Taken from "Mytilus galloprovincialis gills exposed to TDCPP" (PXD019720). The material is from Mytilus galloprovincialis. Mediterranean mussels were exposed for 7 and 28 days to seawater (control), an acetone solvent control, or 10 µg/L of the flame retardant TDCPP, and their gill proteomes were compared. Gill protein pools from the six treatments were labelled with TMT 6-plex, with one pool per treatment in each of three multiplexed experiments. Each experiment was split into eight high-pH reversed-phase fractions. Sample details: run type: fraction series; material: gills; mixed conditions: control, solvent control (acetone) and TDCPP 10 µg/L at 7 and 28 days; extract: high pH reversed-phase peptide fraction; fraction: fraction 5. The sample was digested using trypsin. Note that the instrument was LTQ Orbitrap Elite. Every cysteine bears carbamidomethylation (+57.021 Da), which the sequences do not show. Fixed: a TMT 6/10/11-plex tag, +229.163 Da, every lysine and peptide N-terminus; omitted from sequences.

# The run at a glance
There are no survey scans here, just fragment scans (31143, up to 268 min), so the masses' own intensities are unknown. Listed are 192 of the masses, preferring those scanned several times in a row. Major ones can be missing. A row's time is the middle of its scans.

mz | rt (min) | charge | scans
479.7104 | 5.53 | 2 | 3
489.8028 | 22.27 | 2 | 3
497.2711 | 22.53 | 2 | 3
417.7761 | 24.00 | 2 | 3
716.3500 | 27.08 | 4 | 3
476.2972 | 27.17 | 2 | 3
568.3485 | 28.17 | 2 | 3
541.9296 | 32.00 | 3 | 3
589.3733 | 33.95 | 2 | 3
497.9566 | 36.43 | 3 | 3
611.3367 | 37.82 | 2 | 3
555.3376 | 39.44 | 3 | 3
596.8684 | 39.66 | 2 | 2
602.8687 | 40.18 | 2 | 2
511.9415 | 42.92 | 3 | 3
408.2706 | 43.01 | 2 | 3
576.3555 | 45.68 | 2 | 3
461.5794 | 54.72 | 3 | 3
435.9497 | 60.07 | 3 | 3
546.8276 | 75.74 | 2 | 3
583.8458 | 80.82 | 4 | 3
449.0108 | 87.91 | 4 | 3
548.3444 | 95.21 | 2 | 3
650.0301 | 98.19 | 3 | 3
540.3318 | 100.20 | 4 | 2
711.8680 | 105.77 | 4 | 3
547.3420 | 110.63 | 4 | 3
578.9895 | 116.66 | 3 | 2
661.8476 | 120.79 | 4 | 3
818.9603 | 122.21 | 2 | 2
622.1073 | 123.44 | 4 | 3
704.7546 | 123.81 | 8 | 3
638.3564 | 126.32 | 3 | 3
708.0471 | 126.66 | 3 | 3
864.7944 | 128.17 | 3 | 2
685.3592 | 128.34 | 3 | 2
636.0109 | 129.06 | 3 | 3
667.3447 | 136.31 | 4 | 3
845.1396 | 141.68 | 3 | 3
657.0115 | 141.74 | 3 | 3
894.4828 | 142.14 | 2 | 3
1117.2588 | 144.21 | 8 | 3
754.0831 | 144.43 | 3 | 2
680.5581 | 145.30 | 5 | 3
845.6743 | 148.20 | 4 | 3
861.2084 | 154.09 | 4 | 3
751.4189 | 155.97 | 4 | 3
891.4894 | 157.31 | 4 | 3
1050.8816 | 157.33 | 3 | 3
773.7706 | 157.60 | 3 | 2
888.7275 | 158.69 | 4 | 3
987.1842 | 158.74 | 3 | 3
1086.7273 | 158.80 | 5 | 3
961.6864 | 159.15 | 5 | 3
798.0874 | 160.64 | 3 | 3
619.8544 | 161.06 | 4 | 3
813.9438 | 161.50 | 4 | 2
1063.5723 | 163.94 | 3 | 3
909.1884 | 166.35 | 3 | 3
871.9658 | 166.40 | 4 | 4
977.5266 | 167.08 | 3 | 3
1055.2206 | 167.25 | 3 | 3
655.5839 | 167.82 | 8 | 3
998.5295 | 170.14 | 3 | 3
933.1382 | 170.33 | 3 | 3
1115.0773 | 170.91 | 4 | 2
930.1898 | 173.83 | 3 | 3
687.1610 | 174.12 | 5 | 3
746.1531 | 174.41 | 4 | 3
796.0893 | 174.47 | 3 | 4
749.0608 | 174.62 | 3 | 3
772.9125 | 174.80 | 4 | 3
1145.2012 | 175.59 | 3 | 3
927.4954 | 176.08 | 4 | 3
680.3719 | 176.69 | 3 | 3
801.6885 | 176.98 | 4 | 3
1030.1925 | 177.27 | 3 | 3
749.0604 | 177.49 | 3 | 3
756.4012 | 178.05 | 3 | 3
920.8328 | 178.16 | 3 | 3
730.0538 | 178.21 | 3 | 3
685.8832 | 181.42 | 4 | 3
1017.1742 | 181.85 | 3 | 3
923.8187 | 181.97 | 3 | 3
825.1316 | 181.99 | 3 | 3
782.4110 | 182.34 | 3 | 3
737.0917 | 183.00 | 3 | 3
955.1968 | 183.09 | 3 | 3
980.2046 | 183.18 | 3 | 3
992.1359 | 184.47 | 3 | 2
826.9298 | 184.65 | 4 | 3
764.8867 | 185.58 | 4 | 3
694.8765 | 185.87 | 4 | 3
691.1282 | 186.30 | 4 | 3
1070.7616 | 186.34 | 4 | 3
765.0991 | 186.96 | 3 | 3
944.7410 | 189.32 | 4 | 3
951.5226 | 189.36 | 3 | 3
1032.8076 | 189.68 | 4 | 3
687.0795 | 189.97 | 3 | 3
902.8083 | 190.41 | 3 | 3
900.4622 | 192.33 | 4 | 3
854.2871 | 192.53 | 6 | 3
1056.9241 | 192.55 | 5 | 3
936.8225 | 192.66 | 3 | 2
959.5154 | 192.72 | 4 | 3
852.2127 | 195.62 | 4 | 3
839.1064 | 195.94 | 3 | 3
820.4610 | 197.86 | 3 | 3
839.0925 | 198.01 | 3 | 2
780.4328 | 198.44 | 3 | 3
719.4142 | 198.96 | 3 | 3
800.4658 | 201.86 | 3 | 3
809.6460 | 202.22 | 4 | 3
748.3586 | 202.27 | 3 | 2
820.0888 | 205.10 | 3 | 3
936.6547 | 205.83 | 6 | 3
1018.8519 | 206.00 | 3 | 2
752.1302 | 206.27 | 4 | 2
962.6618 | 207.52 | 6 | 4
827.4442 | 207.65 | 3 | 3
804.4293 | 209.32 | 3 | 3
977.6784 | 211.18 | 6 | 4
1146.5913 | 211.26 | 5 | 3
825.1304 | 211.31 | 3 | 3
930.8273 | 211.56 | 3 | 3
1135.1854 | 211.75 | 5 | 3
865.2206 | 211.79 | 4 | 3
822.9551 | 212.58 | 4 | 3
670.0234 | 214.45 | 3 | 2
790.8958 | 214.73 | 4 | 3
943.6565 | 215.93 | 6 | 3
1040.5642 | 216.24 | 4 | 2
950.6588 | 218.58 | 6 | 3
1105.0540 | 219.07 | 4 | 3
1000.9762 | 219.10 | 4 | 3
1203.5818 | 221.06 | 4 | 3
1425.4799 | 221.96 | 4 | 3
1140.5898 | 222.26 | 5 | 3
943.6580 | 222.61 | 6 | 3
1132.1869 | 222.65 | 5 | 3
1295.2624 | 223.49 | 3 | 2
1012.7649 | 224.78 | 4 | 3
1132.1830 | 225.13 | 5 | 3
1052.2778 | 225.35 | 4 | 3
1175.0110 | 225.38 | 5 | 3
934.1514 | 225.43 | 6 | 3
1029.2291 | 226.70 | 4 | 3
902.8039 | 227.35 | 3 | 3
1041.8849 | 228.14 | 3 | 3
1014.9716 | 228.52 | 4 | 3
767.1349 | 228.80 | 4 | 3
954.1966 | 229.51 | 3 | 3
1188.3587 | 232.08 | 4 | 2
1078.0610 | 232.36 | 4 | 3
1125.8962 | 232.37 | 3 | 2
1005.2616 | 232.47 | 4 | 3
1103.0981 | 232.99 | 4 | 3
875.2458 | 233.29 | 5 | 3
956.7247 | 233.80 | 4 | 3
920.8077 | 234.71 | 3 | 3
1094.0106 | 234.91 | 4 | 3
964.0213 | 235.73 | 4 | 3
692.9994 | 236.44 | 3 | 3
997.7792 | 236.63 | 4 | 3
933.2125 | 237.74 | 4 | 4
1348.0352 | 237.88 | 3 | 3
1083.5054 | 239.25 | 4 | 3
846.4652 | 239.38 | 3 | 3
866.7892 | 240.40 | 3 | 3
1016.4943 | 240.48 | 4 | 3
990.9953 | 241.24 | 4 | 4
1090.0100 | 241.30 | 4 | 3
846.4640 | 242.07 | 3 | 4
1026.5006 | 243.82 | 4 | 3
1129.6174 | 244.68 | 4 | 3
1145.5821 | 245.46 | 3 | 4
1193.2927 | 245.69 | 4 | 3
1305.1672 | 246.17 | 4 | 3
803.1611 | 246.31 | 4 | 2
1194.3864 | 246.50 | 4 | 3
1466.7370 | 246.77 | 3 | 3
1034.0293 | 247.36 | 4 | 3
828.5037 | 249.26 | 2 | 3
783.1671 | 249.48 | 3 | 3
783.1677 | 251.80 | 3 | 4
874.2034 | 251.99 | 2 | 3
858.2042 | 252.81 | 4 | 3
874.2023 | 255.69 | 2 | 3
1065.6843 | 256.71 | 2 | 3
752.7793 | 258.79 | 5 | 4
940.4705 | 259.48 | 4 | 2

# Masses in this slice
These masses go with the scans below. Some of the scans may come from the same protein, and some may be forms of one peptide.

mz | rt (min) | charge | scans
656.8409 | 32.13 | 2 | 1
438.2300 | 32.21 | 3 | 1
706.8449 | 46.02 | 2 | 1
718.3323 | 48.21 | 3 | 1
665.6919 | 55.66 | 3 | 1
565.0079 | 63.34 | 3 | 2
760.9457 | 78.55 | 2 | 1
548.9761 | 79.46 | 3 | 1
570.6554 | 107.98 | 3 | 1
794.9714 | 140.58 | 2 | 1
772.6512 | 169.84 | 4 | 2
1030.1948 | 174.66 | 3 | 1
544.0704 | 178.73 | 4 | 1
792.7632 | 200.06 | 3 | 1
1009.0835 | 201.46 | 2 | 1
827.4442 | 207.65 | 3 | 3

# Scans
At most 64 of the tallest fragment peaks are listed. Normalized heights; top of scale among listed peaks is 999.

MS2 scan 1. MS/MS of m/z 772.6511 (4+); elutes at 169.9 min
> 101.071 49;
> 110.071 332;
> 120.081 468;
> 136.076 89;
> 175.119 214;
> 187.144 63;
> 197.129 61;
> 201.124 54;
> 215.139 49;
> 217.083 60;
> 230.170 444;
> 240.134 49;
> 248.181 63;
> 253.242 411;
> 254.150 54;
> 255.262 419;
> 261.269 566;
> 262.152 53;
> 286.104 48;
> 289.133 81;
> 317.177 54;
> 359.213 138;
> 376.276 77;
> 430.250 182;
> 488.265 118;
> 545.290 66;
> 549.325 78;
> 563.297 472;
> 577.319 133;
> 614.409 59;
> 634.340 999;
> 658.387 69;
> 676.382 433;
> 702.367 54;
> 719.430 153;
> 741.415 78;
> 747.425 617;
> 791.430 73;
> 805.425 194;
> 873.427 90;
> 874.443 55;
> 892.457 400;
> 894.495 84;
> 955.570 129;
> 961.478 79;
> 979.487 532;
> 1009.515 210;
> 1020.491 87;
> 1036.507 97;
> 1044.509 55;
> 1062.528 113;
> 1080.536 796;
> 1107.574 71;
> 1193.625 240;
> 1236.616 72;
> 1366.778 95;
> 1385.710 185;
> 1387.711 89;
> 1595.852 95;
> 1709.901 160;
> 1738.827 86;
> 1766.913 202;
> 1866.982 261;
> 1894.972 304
Peak identities:
175.12  y1
563.30  y5
676.38  y6
805.43  y7
892.46  y8
979.49  y9
1080.54  y10
1193.63  y11
359.21  b1
430.25  b2
577.32  b3
634.34  b4
747.43  b5
894.50  b6
1009.52  b7
1366.78  b8
1595.85  b10
1709.90  b11
1766.91  b12
1894.97  b13
289.13  y2-NH3
488.27  y4-H2O
545.29  y5-H2O
874.44  y8-H2O
961.48  y9-H2O
1062.53  y10-H2O
549.33  a3
719.43  a5
1866.98  a13
187.14  IT-CO internal
197.13  IT-H2O internal
201.12  TV internal
215.14  IT internal
217.08  SE internal
702.37  DKDN internal
101.07  imm. Q
120.08  imm. F
230.17  tag ion
Ranked matches:
* EAFGLFDKDNNGQITSSELGTVMR, probability 99%

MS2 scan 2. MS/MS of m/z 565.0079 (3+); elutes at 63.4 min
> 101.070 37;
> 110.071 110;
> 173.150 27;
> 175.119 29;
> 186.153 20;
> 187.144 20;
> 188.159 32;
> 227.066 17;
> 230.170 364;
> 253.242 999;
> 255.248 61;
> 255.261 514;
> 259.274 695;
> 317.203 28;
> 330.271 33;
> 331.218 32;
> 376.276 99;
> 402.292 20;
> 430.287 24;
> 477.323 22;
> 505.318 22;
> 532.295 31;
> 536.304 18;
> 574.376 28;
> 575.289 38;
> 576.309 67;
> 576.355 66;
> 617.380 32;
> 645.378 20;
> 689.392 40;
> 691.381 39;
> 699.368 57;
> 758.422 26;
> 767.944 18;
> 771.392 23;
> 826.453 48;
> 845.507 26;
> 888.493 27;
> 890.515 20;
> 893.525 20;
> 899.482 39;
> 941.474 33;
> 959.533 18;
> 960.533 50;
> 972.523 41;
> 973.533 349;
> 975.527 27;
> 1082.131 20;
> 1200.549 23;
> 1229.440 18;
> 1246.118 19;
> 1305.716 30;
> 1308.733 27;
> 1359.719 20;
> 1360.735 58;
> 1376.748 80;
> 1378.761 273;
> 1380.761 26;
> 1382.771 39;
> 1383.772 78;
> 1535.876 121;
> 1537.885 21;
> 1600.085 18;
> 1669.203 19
Peak identities:
376.28  y1
505.32  y2
576.36  y3
691.38  y4
317.20  b1
532.30  b3
645.38  b4
617.38  a4
230.17  tag ion
Ranked matches:
* STNIKDAEK, probability 90%

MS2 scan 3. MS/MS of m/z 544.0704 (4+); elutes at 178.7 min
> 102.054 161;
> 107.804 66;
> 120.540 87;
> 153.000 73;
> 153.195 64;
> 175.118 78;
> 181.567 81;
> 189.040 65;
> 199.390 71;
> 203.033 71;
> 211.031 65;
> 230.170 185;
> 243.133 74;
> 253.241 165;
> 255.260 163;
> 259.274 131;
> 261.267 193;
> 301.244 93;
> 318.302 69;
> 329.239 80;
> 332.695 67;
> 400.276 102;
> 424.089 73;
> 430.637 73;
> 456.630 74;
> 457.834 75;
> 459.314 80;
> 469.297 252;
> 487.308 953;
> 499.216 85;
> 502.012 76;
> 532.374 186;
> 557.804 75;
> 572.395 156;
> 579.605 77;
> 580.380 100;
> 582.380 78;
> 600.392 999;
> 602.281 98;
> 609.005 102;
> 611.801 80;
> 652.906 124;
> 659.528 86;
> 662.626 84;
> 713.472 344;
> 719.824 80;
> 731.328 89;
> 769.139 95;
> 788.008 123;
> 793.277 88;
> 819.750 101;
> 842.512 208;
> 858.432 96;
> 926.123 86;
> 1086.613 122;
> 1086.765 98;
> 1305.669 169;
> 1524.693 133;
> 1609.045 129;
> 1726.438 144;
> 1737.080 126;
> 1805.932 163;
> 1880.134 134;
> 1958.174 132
Peak identities:
175.12  y1
532.37  y2
329.24  b1
400.28  b2
487.31  b3
600.39  b4
713.47  b5
842.51  b6
1086.61  y7-NH3
469.30  b3-H2O
582.38  b4-H2O
301.24  a1
459.31  a3
572.40  a4
243.13  LE internal
102.05  imm. E
230.17  tag ion
Ranked matches:
* VASILEEVQSLQDKR, probability 99%

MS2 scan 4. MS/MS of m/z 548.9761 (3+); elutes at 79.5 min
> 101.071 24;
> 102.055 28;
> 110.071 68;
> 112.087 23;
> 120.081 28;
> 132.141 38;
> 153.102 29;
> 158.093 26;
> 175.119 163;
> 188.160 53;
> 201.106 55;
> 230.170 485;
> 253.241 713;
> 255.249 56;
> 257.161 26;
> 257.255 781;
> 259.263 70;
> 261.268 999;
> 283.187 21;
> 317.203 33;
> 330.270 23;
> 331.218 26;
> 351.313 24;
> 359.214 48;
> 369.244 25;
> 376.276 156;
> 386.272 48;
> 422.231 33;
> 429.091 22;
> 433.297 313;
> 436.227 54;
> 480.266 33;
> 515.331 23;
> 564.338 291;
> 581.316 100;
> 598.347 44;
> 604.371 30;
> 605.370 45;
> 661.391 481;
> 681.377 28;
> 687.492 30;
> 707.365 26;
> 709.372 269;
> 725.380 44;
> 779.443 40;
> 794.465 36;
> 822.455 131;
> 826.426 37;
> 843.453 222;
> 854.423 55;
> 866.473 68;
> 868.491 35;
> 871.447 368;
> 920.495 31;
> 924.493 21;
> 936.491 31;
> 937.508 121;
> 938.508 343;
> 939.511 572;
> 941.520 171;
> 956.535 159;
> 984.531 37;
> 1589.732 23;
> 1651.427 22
Peak identities:
376.28  y1
433.30  y2
564.34  y3
661.39  y4
386.27  b1
598.35  b3
871.45  b6
436.23  b6 2+
984.53  b7
725.38  b5-NH3
854.42  b6-NH3
843.45  a6
956.54  a7
102.06  imm. E
112.09  imm. R-NH3
230.17  tag ion
Ranked matches:
* RPDGSEIPMGK, probability 99%

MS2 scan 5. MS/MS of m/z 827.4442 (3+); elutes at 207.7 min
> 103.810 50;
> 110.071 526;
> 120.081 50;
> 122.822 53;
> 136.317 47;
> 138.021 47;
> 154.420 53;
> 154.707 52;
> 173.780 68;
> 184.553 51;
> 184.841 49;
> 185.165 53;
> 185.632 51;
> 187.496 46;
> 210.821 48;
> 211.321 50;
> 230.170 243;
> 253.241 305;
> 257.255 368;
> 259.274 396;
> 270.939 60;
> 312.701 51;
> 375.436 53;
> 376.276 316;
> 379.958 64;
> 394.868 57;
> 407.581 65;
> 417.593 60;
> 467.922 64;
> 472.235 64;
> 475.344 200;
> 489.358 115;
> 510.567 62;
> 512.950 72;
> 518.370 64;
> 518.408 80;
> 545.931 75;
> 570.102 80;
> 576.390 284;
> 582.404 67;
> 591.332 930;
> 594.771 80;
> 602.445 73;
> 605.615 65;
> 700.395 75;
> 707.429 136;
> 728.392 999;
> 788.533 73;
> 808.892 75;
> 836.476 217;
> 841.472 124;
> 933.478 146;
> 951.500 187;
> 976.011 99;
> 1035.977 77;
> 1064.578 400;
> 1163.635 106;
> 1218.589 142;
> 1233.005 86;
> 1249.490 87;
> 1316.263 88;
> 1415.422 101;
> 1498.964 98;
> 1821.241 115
Peak identities:
376.28  y1
475.34  y2
576.39  y3
707.43  y4
836.48  y5
951.50  y6
1064.58  y7
1163.64  y8
591.33  b3
728.39  b4
841.47  b5
1218.59  b8
933.48  y6-H2O
700.40  a4
110.07  imm. H
120.08  imm. F
230.17  tag ion
Ranked matches:
* FVDHIFDDVVIDEMTVK, probability 99%

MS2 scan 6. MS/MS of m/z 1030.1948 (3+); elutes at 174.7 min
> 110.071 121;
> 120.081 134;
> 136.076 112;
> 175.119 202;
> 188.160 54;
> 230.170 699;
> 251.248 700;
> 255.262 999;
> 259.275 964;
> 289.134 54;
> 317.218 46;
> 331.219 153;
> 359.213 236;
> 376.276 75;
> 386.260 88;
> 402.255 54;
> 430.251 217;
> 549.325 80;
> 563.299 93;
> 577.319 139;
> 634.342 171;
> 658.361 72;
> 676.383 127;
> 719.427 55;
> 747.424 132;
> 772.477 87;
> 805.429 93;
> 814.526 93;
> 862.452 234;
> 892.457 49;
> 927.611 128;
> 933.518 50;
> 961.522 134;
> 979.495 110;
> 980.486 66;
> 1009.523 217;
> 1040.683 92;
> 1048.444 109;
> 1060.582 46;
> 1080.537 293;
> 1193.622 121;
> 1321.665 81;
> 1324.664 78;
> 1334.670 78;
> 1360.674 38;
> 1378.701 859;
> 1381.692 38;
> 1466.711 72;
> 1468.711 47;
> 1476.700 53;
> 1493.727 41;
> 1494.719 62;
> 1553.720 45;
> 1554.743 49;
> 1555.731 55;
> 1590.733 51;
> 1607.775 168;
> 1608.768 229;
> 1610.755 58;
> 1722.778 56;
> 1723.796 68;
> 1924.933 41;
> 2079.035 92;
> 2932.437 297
Against scan 1, the neutral mass is about 0.99 Da heavier. Recurring here: that scan's y1, y5, y6, y7, y8, y9, y10 and y11.
Peak identities:
175.12  y1
563.30  y5
676.38  y6
805.43  y7
892.46  y8
979.50  y9
1080.54  y10
1193.62  y11
1378.70  y13
1493.73  y14
1607.78  y15
359.21  b1
430.25  b2
577.32  b3
634.34  b4
747.42  b5
1009.52  b7
289.13  y2-NH3
1476.70  y14-NH3
1590.73  y15-NH3
331.22  a1
402.26  a2
549.33  a3
719.43  a5
120.08  imm. F
230.17  tag ion
1494.72  y14 isotope
1608.77  y15 isotope
Ranked matches:
* EAFGLFDKDNN[Deamidated]GQITSSELGTVMR, probability 98%

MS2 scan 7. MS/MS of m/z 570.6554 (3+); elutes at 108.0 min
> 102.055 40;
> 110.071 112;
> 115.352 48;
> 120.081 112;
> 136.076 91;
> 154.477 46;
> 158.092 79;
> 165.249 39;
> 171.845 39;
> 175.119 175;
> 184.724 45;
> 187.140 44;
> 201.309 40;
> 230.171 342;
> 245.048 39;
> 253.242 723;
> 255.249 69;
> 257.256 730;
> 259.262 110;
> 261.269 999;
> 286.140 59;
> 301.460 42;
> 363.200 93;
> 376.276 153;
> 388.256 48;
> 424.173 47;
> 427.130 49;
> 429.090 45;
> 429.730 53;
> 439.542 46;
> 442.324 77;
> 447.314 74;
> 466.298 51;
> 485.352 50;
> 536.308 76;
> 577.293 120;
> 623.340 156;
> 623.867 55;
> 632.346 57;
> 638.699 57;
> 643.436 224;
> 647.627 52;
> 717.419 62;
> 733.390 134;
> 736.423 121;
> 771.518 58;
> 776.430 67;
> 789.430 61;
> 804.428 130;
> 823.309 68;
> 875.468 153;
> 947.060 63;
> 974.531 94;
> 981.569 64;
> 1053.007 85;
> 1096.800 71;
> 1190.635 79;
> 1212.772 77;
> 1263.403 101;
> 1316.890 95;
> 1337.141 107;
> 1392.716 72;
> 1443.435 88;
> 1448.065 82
Peak identities:
376.28  y1
536.31  y2
623.34  y3
736.42  y4
632.35  b4
733.39  b5
804.43  b6
875.47  b7
974.53  b8
776.43  a6
230.17  tag ion
Ranked matches:
* VTSDTAAVISCK, probability 90%

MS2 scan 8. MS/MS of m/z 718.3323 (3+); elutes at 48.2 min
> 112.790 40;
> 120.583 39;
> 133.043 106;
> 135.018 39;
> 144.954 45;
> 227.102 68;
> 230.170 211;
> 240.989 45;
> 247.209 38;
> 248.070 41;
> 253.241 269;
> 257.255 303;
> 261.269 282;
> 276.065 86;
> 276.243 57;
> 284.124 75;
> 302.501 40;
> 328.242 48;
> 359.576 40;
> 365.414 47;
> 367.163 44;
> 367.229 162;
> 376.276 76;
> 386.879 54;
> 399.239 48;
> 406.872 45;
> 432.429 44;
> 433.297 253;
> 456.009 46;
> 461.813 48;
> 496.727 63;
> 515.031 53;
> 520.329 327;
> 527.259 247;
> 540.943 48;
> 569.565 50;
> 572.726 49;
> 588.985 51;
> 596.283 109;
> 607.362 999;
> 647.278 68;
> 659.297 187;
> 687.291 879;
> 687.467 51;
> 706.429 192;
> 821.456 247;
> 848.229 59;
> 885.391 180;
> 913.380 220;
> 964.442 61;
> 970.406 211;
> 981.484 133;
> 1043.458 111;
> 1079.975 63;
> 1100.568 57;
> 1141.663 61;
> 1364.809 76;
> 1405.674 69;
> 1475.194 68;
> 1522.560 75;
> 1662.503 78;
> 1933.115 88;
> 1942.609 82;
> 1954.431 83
Peak identities:
376.28  y1
433.30  y2
520.33  y3
607.36  y4
706.43  y5
821.46  y6
981.48  y7
367.23  b1
527.26  b2
687.29  b3
913.38  b5
970.41  b6
659.30  a3
885.39  a5
227.10  PE internal
248.07  CD-CO internal
276.07  CD internal
284.12  PEG internal
133.04  imm. C(cam)
230.17  tag ion
Ranked matches:
* HCCPEGTTCDVSSGK, probability 99%

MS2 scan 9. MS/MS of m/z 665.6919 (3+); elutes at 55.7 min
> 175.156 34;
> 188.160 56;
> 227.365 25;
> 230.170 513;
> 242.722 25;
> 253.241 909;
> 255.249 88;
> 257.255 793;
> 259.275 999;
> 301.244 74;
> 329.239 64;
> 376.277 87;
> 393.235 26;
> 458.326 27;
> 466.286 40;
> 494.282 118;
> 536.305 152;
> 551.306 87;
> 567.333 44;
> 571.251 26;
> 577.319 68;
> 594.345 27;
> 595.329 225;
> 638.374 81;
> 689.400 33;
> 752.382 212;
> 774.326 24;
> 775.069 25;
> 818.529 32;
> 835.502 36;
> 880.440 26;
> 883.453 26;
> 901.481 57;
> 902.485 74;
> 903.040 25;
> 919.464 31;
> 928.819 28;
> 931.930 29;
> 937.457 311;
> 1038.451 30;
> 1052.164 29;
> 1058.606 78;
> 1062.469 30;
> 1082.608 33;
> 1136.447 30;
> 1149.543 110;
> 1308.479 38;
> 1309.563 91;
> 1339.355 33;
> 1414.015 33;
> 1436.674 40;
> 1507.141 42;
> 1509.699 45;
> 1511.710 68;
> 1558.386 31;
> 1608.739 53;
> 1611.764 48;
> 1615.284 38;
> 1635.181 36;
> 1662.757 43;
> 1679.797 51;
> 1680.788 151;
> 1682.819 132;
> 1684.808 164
Peak identities:
376.28  y1
536.31  y2
752.38  y4
880.44  y5
937.46  y6
1149.54  y8
1309.56  y9
329.24  b1
1058.61  b5
301.24  a1
818.53  a3
230.17  tag ion
Ranked matches:
* VKCPDGQSECK, probability 99%

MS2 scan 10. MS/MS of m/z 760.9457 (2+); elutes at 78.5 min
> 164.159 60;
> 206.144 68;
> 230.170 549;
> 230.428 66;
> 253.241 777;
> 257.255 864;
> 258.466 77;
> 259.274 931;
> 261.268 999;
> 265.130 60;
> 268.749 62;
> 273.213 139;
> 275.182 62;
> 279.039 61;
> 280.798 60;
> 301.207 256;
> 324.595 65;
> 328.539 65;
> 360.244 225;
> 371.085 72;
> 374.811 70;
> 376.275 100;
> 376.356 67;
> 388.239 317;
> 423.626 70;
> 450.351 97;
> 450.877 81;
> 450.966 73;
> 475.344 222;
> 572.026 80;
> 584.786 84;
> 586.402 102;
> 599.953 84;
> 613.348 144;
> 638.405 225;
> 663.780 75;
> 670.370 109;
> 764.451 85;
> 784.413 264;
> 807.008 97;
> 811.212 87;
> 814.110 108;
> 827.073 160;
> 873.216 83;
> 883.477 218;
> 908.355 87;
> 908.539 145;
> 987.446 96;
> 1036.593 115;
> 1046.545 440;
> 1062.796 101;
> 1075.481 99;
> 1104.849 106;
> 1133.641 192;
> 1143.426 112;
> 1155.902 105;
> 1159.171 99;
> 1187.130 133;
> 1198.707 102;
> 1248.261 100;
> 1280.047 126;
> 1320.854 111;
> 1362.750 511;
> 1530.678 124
Peak identities:
376.28  y1
475.34  y2
638.41  y3
908.54  y6
1036.59  y7
1133.64  y8
301.21  b1
388.24  b2
613.35  b4
670.37  b5
784.41  b6
883.48  b7
1046.55  b8
273.21  a1
360.24  a2
230.17  tag ion
Ranked matches:
* ASPQGNVYVK, probability 99%

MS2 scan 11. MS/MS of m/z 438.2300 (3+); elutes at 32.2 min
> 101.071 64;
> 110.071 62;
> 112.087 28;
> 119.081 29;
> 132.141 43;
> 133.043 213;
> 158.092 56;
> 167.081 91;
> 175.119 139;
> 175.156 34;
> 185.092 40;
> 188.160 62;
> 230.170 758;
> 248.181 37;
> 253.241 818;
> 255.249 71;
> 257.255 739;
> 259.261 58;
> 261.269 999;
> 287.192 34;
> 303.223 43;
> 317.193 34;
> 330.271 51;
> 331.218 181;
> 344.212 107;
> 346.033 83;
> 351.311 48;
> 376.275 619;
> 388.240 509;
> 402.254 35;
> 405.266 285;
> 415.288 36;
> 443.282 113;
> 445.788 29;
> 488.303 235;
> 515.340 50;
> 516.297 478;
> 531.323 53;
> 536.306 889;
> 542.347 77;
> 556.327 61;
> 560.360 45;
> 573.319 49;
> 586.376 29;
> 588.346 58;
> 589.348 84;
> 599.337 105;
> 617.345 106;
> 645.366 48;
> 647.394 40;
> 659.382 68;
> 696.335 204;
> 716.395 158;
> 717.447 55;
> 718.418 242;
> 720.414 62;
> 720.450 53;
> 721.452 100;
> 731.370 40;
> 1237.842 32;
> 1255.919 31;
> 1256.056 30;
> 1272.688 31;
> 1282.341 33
Peak identities:
376.28  y1
536.31  y2
696.34  y3
331.22  b1
388.24  b2
516.30  b3
617.35  b4
599.34  b4-H2O
303.22  a1
488.30  a3
589.35  a4
101.07  imm. Q
133.04  imm. C(cam)
230.17  tag ion
Ranked matches:
* TGQTCCK, probability 98%

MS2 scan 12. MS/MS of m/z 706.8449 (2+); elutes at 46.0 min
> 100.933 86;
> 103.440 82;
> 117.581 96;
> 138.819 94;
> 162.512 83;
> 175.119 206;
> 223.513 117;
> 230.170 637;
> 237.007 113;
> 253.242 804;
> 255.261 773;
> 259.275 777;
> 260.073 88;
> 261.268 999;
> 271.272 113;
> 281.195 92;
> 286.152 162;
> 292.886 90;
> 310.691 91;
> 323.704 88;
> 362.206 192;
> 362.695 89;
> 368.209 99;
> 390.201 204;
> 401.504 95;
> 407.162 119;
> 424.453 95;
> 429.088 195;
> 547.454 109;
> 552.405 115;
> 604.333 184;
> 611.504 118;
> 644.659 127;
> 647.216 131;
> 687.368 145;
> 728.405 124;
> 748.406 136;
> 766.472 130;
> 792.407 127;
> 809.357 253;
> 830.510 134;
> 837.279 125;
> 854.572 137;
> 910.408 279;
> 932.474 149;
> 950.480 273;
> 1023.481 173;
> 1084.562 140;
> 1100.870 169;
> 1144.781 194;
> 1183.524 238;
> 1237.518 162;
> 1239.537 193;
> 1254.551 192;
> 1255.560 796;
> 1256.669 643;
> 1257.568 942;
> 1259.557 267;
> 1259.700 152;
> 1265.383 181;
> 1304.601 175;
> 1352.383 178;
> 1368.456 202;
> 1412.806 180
Peak identities:
175.12  y1
809.36  y7
910.41  y8
1023.48  y9
390.20  b1
604.33  b3
792.41  b5
950.48  b7
286.15  y2-NH3
687.37  b4-H2O
932.47  b7-H2O
362.21  a1
230.17  tag ion
Ranked matches:
* CLTTSASCQR, probability 99%

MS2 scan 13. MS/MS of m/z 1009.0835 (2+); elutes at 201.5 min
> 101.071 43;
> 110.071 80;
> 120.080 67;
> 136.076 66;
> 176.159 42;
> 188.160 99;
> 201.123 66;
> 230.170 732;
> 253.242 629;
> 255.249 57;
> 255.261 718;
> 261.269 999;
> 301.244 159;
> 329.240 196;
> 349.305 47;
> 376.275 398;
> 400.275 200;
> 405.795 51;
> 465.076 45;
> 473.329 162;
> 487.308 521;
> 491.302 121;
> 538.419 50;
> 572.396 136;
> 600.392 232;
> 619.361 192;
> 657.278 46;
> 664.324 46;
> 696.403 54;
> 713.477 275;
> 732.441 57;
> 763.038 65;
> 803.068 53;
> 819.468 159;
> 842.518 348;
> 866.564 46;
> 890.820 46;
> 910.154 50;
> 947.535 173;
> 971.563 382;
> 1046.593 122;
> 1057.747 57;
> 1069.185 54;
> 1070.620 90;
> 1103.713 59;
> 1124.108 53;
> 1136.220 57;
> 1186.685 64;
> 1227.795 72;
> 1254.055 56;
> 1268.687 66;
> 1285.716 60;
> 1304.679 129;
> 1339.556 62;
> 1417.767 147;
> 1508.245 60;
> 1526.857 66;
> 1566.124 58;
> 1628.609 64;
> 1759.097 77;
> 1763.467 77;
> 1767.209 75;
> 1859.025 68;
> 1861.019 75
Relative to scan 3, the neutral mass is about 156.10 Da lighter. The peaks in common include that scan's b1, b2, b3, b4, b5 and b6. Shifted by that mass: scan 3's y2 to 376.28 (y1 here).
Peak identities:
376.28  y1
491.30  y2
619.36  y3
732.44  y4
819.47  y5
947.54  y6
1046.59  y7
1304.68  y9
1417.77  y10
329.24  b1
400.28  b2
487.31  b3
600.39  b4
713.48  b5
842.52  b6
971.56  b7
1070.62  b8
1285.72  b10
1526.86  b12
1268.69  b10-NH3
301.24  a1
572.40  a4
201.12  SI internal
101.07  imm. Q
230.17  tag ion
Ranked matches:
* VASILEEVQSLQDK, probability 99%

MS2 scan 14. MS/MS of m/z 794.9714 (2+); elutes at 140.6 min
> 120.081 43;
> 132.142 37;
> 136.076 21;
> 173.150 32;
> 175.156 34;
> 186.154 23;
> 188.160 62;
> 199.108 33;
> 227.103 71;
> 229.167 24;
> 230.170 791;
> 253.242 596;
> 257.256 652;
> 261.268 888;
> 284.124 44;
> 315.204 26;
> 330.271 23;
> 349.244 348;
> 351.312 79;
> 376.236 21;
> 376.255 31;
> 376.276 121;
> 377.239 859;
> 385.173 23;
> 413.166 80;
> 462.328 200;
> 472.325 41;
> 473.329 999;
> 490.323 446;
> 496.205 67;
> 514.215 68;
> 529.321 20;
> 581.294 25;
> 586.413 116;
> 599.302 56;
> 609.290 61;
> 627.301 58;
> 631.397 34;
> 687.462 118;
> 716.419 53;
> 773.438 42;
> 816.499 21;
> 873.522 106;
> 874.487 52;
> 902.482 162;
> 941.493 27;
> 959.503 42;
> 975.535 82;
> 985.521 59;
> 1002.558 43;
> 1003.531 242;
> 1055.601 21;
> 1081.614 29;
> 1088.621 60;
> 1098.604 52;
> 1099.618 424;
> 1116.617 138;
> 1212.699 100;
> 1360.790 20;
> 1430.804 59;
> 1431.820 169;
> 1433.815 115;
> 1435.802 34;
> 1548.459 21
Peak identities:
376.28  y1
473.33  y2
586.41  y3
687.46  y4
816.50  y5
873.52  y6
1002.56  y7
1099.62  y8
1212.70  y9
377.24  b1
490.32  b2
716.42  b4
773.44  b5
902.48  b6
1003.53  b7
1116.62  b8
1081.61  y8-H2O
985.52  b7-H2O
1098.60  b8-H2O
349.24  a1
462.33  a2
874.49  a6
975.54  a7
1088.62  a8
199.11  PE-CO internal
227.10  PE internal
284.12  PEG internal
413.17  PEGE internal
514.22  PEGET internal
627.30  PEGETL internal
120.08  imm. F
230.17  tag ion
Ranked matches:
* FLPEGETLPK, probability 99%

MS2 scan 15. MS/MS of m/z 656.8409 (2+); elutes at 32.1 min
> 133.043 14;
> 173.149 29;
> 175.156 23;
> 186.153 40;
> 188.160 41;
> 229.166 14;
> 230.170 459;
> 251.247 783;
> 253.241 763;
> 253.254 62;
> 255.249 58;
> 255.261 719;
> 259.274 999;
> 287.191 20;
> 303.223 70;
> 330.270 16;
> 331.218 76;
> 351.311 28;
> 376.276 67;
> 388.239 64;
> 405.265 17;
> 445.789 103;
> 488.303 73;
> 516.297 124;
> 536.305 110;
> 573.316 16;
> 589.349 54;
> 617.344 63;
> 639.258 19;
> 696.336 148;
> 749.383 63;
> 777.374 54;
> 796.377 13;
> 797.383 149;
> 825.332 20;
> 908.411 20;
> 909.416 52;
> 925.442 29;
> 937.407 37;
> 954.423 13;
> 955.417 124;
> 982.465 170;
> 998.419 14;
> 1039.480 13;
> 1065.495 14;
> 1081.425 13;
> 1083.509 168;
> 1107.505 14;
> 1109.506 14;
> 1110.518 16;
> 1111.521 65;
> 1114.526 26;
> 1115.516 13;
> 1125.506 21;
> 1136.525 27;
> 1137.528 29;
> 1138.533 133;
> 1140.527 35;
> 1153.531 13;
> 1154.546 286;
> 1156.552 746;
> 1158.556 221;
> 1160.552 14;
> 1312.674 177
Same neutral mass as scan 11, in a different charge state and at about the same time. Shared peaks include scan 11's b1, b2, b3, b4, y1, y2 and y3.
Peak identities:
376.28  y1
536.31  y2
696.34  y3
797.38  y4
925.44  y5
982.47  y6
331.22  b1
388.24  b2
516.30  b3
617.34  b4
777.37  b5
937.41  b6
908.41  y5-NH3
303.22  a1
488.30  a3
589.35  a4
749.38  a5
909.42  a6
1312.67  parent
133.04  imm. C(cam)
230.17  tag ion
Ranked matches:
* TGQTCCK, probability 99%

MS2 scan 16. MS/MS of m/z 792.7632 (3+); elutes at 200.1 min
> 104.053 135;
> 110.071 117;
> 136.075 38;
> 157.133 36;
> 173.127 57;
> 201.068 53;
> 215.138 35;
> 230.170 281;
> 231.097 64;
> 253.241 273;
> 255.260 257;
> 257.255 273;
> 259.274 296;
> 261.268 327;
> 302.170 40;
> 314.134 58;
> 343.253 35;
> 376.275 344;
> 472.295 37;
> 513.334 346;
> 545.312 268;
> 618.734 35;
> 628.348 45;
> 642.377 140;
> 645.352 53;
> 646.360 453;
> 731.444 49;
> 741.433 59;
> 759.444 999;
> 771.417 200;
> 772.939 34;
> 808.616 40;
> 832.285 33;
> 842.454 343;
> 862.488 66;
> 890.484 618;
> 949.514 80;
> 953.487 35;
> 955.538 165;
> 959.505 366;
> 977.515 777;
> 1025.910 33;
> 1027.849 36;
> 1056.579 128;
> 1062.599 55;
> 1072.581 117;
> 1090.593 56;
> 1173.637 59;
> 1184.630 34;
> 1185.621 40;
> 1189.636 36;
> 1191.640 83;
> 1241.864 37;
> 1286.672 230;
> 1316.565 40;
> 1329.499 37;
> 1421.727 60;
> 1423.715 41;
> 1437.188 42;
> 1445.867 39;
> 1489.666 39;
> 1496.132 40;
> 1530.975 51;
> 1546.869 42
Peak identities:
376.28  y1
513.33  y2
642.38  y3
771.42  y4
842.45  y5
955.54  y6
1056.58  y7
1185.62  y8
1286.67  y9
343.25  b1
545.31  b3
646.36  b4
759.44  b5
890.48  b6
977.52  b7
1090.59  b8
1191.64  b9
1421.73  b11
628.35  b4-H2O
741.43  b5-H2O
959.51  b7-H2O
1072.58  b8-H2O
1173.64  b9-H2O
731.44  a5
862.49  a6
949.51  a7
1062.60  a8
215.14  TL internal
231.10  TE internal
302.17  SIT internal
104.05  imm. M
110.07  imm. H
230.17  tag ion
Ranked matches:
* LSDTLMSITETLAEEHK, probability 99%

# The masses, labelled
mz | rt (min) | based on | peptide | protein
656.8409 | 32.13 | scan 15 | TGQTCCK | Granulins domain-containing protein (A0A8B6EV71)
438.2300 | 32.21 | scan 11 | TGQTCCK | Granulins domain-containing protein (A0A8B6EV71)
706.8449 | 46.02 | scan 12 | CLTTSASCQR | Granulins domain-containing protein (A0A8B6EV71)
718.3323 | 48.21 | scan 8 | HCCPEGTTCDVSSGK | Granulins domain-containing protein (A0A8B6EV71)
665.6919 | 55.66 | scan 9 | VKCPDGQSECK | Granulins domain-containing protein (A0A8B6EV71)
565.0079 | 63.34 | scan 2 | STNIKDAEK | Poly [ADP-ribose] polymerase (A0A8B6H758)
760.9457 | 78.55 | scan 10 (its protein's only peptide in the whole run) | ASPQGNVYVK | RNA-binding protein 39 (A0A8B6GHX5) (rests on one peptide)
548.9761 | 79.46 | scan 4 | RPDGSEIPMGK | Poly [ADP-ribose] polymerase (A0A8B6H758)
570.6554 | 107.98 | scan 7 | VTSDTAAVISCK | Poly [ADP-ribose] polymerase (A0A8B6H758)
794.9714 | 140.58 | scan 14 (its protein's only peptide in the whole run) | FLPEGETLPK | Proteasomal ubiquitin receptor ADRM1 (A0A8B6FA13) (rests on one peptide)
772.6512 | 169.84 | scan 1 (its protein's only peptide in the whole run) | EAFGLFDKDNNGQITSSELGTVMR | EF-hand domain-containing protein (A0A8B6H0L0) (rests on one peptide)
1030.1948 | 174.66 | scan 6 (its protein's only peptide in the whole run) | EAFGLFDKDNN[Deamidated]GQITSSELGTVMR | EF-hand domain-containing protein (A0A8B6H0L0) (rests on one peptide)
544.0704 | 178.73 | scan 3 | VASILEEVQSLQDKR | Dolichyl-diphosphooligosaccharide--protein glycosyltransferase subunit 1 (A0A8B6DCU4)
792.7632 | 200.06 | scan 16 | LSDTLMSITETLAEEHK | Amphiphysin (A0A8B6E4C0)
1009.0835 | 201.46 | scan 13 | VASILEEVQSLQDK | Dolichyl-diphosphooligosaccharide--protein glycosyltransferase subunit 1 (A0A8B6DCU4)
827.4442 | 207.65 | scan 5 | FVDHIFDDVVIDEMTVK | Dolichyl-diphosphooligosaccharide--protein glycosyltransferase subunit 1 (A0A8B6DCU4)

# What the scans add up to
- Scans 2, 4 and 7: 3 peptides of Poly [ADP-ribose] polymerase (MGAL_10B060864, A0A8B6H758). These scans cover residues 405-416, 423-431 and 939-949 of its 988 residues.
- Scans 3, 5 and 13: 3 peptides of Dolichyl-diphosphooligosaccharide--protein glycosyltransferase subunit 1 (MGAL_10B066712, A0A8B6DCU4). These scans cover residues 51-67 and 171-185 of its 303 residues.
- Scans 8, 9, 11, 12 and 15: 4 peptides of Granulins domain-containing protein (MGAL_10B073416, A0A8B6EV71). These scans cover residues 75-84, 303-309, 367-377 and 406-420 of its 1026 residues.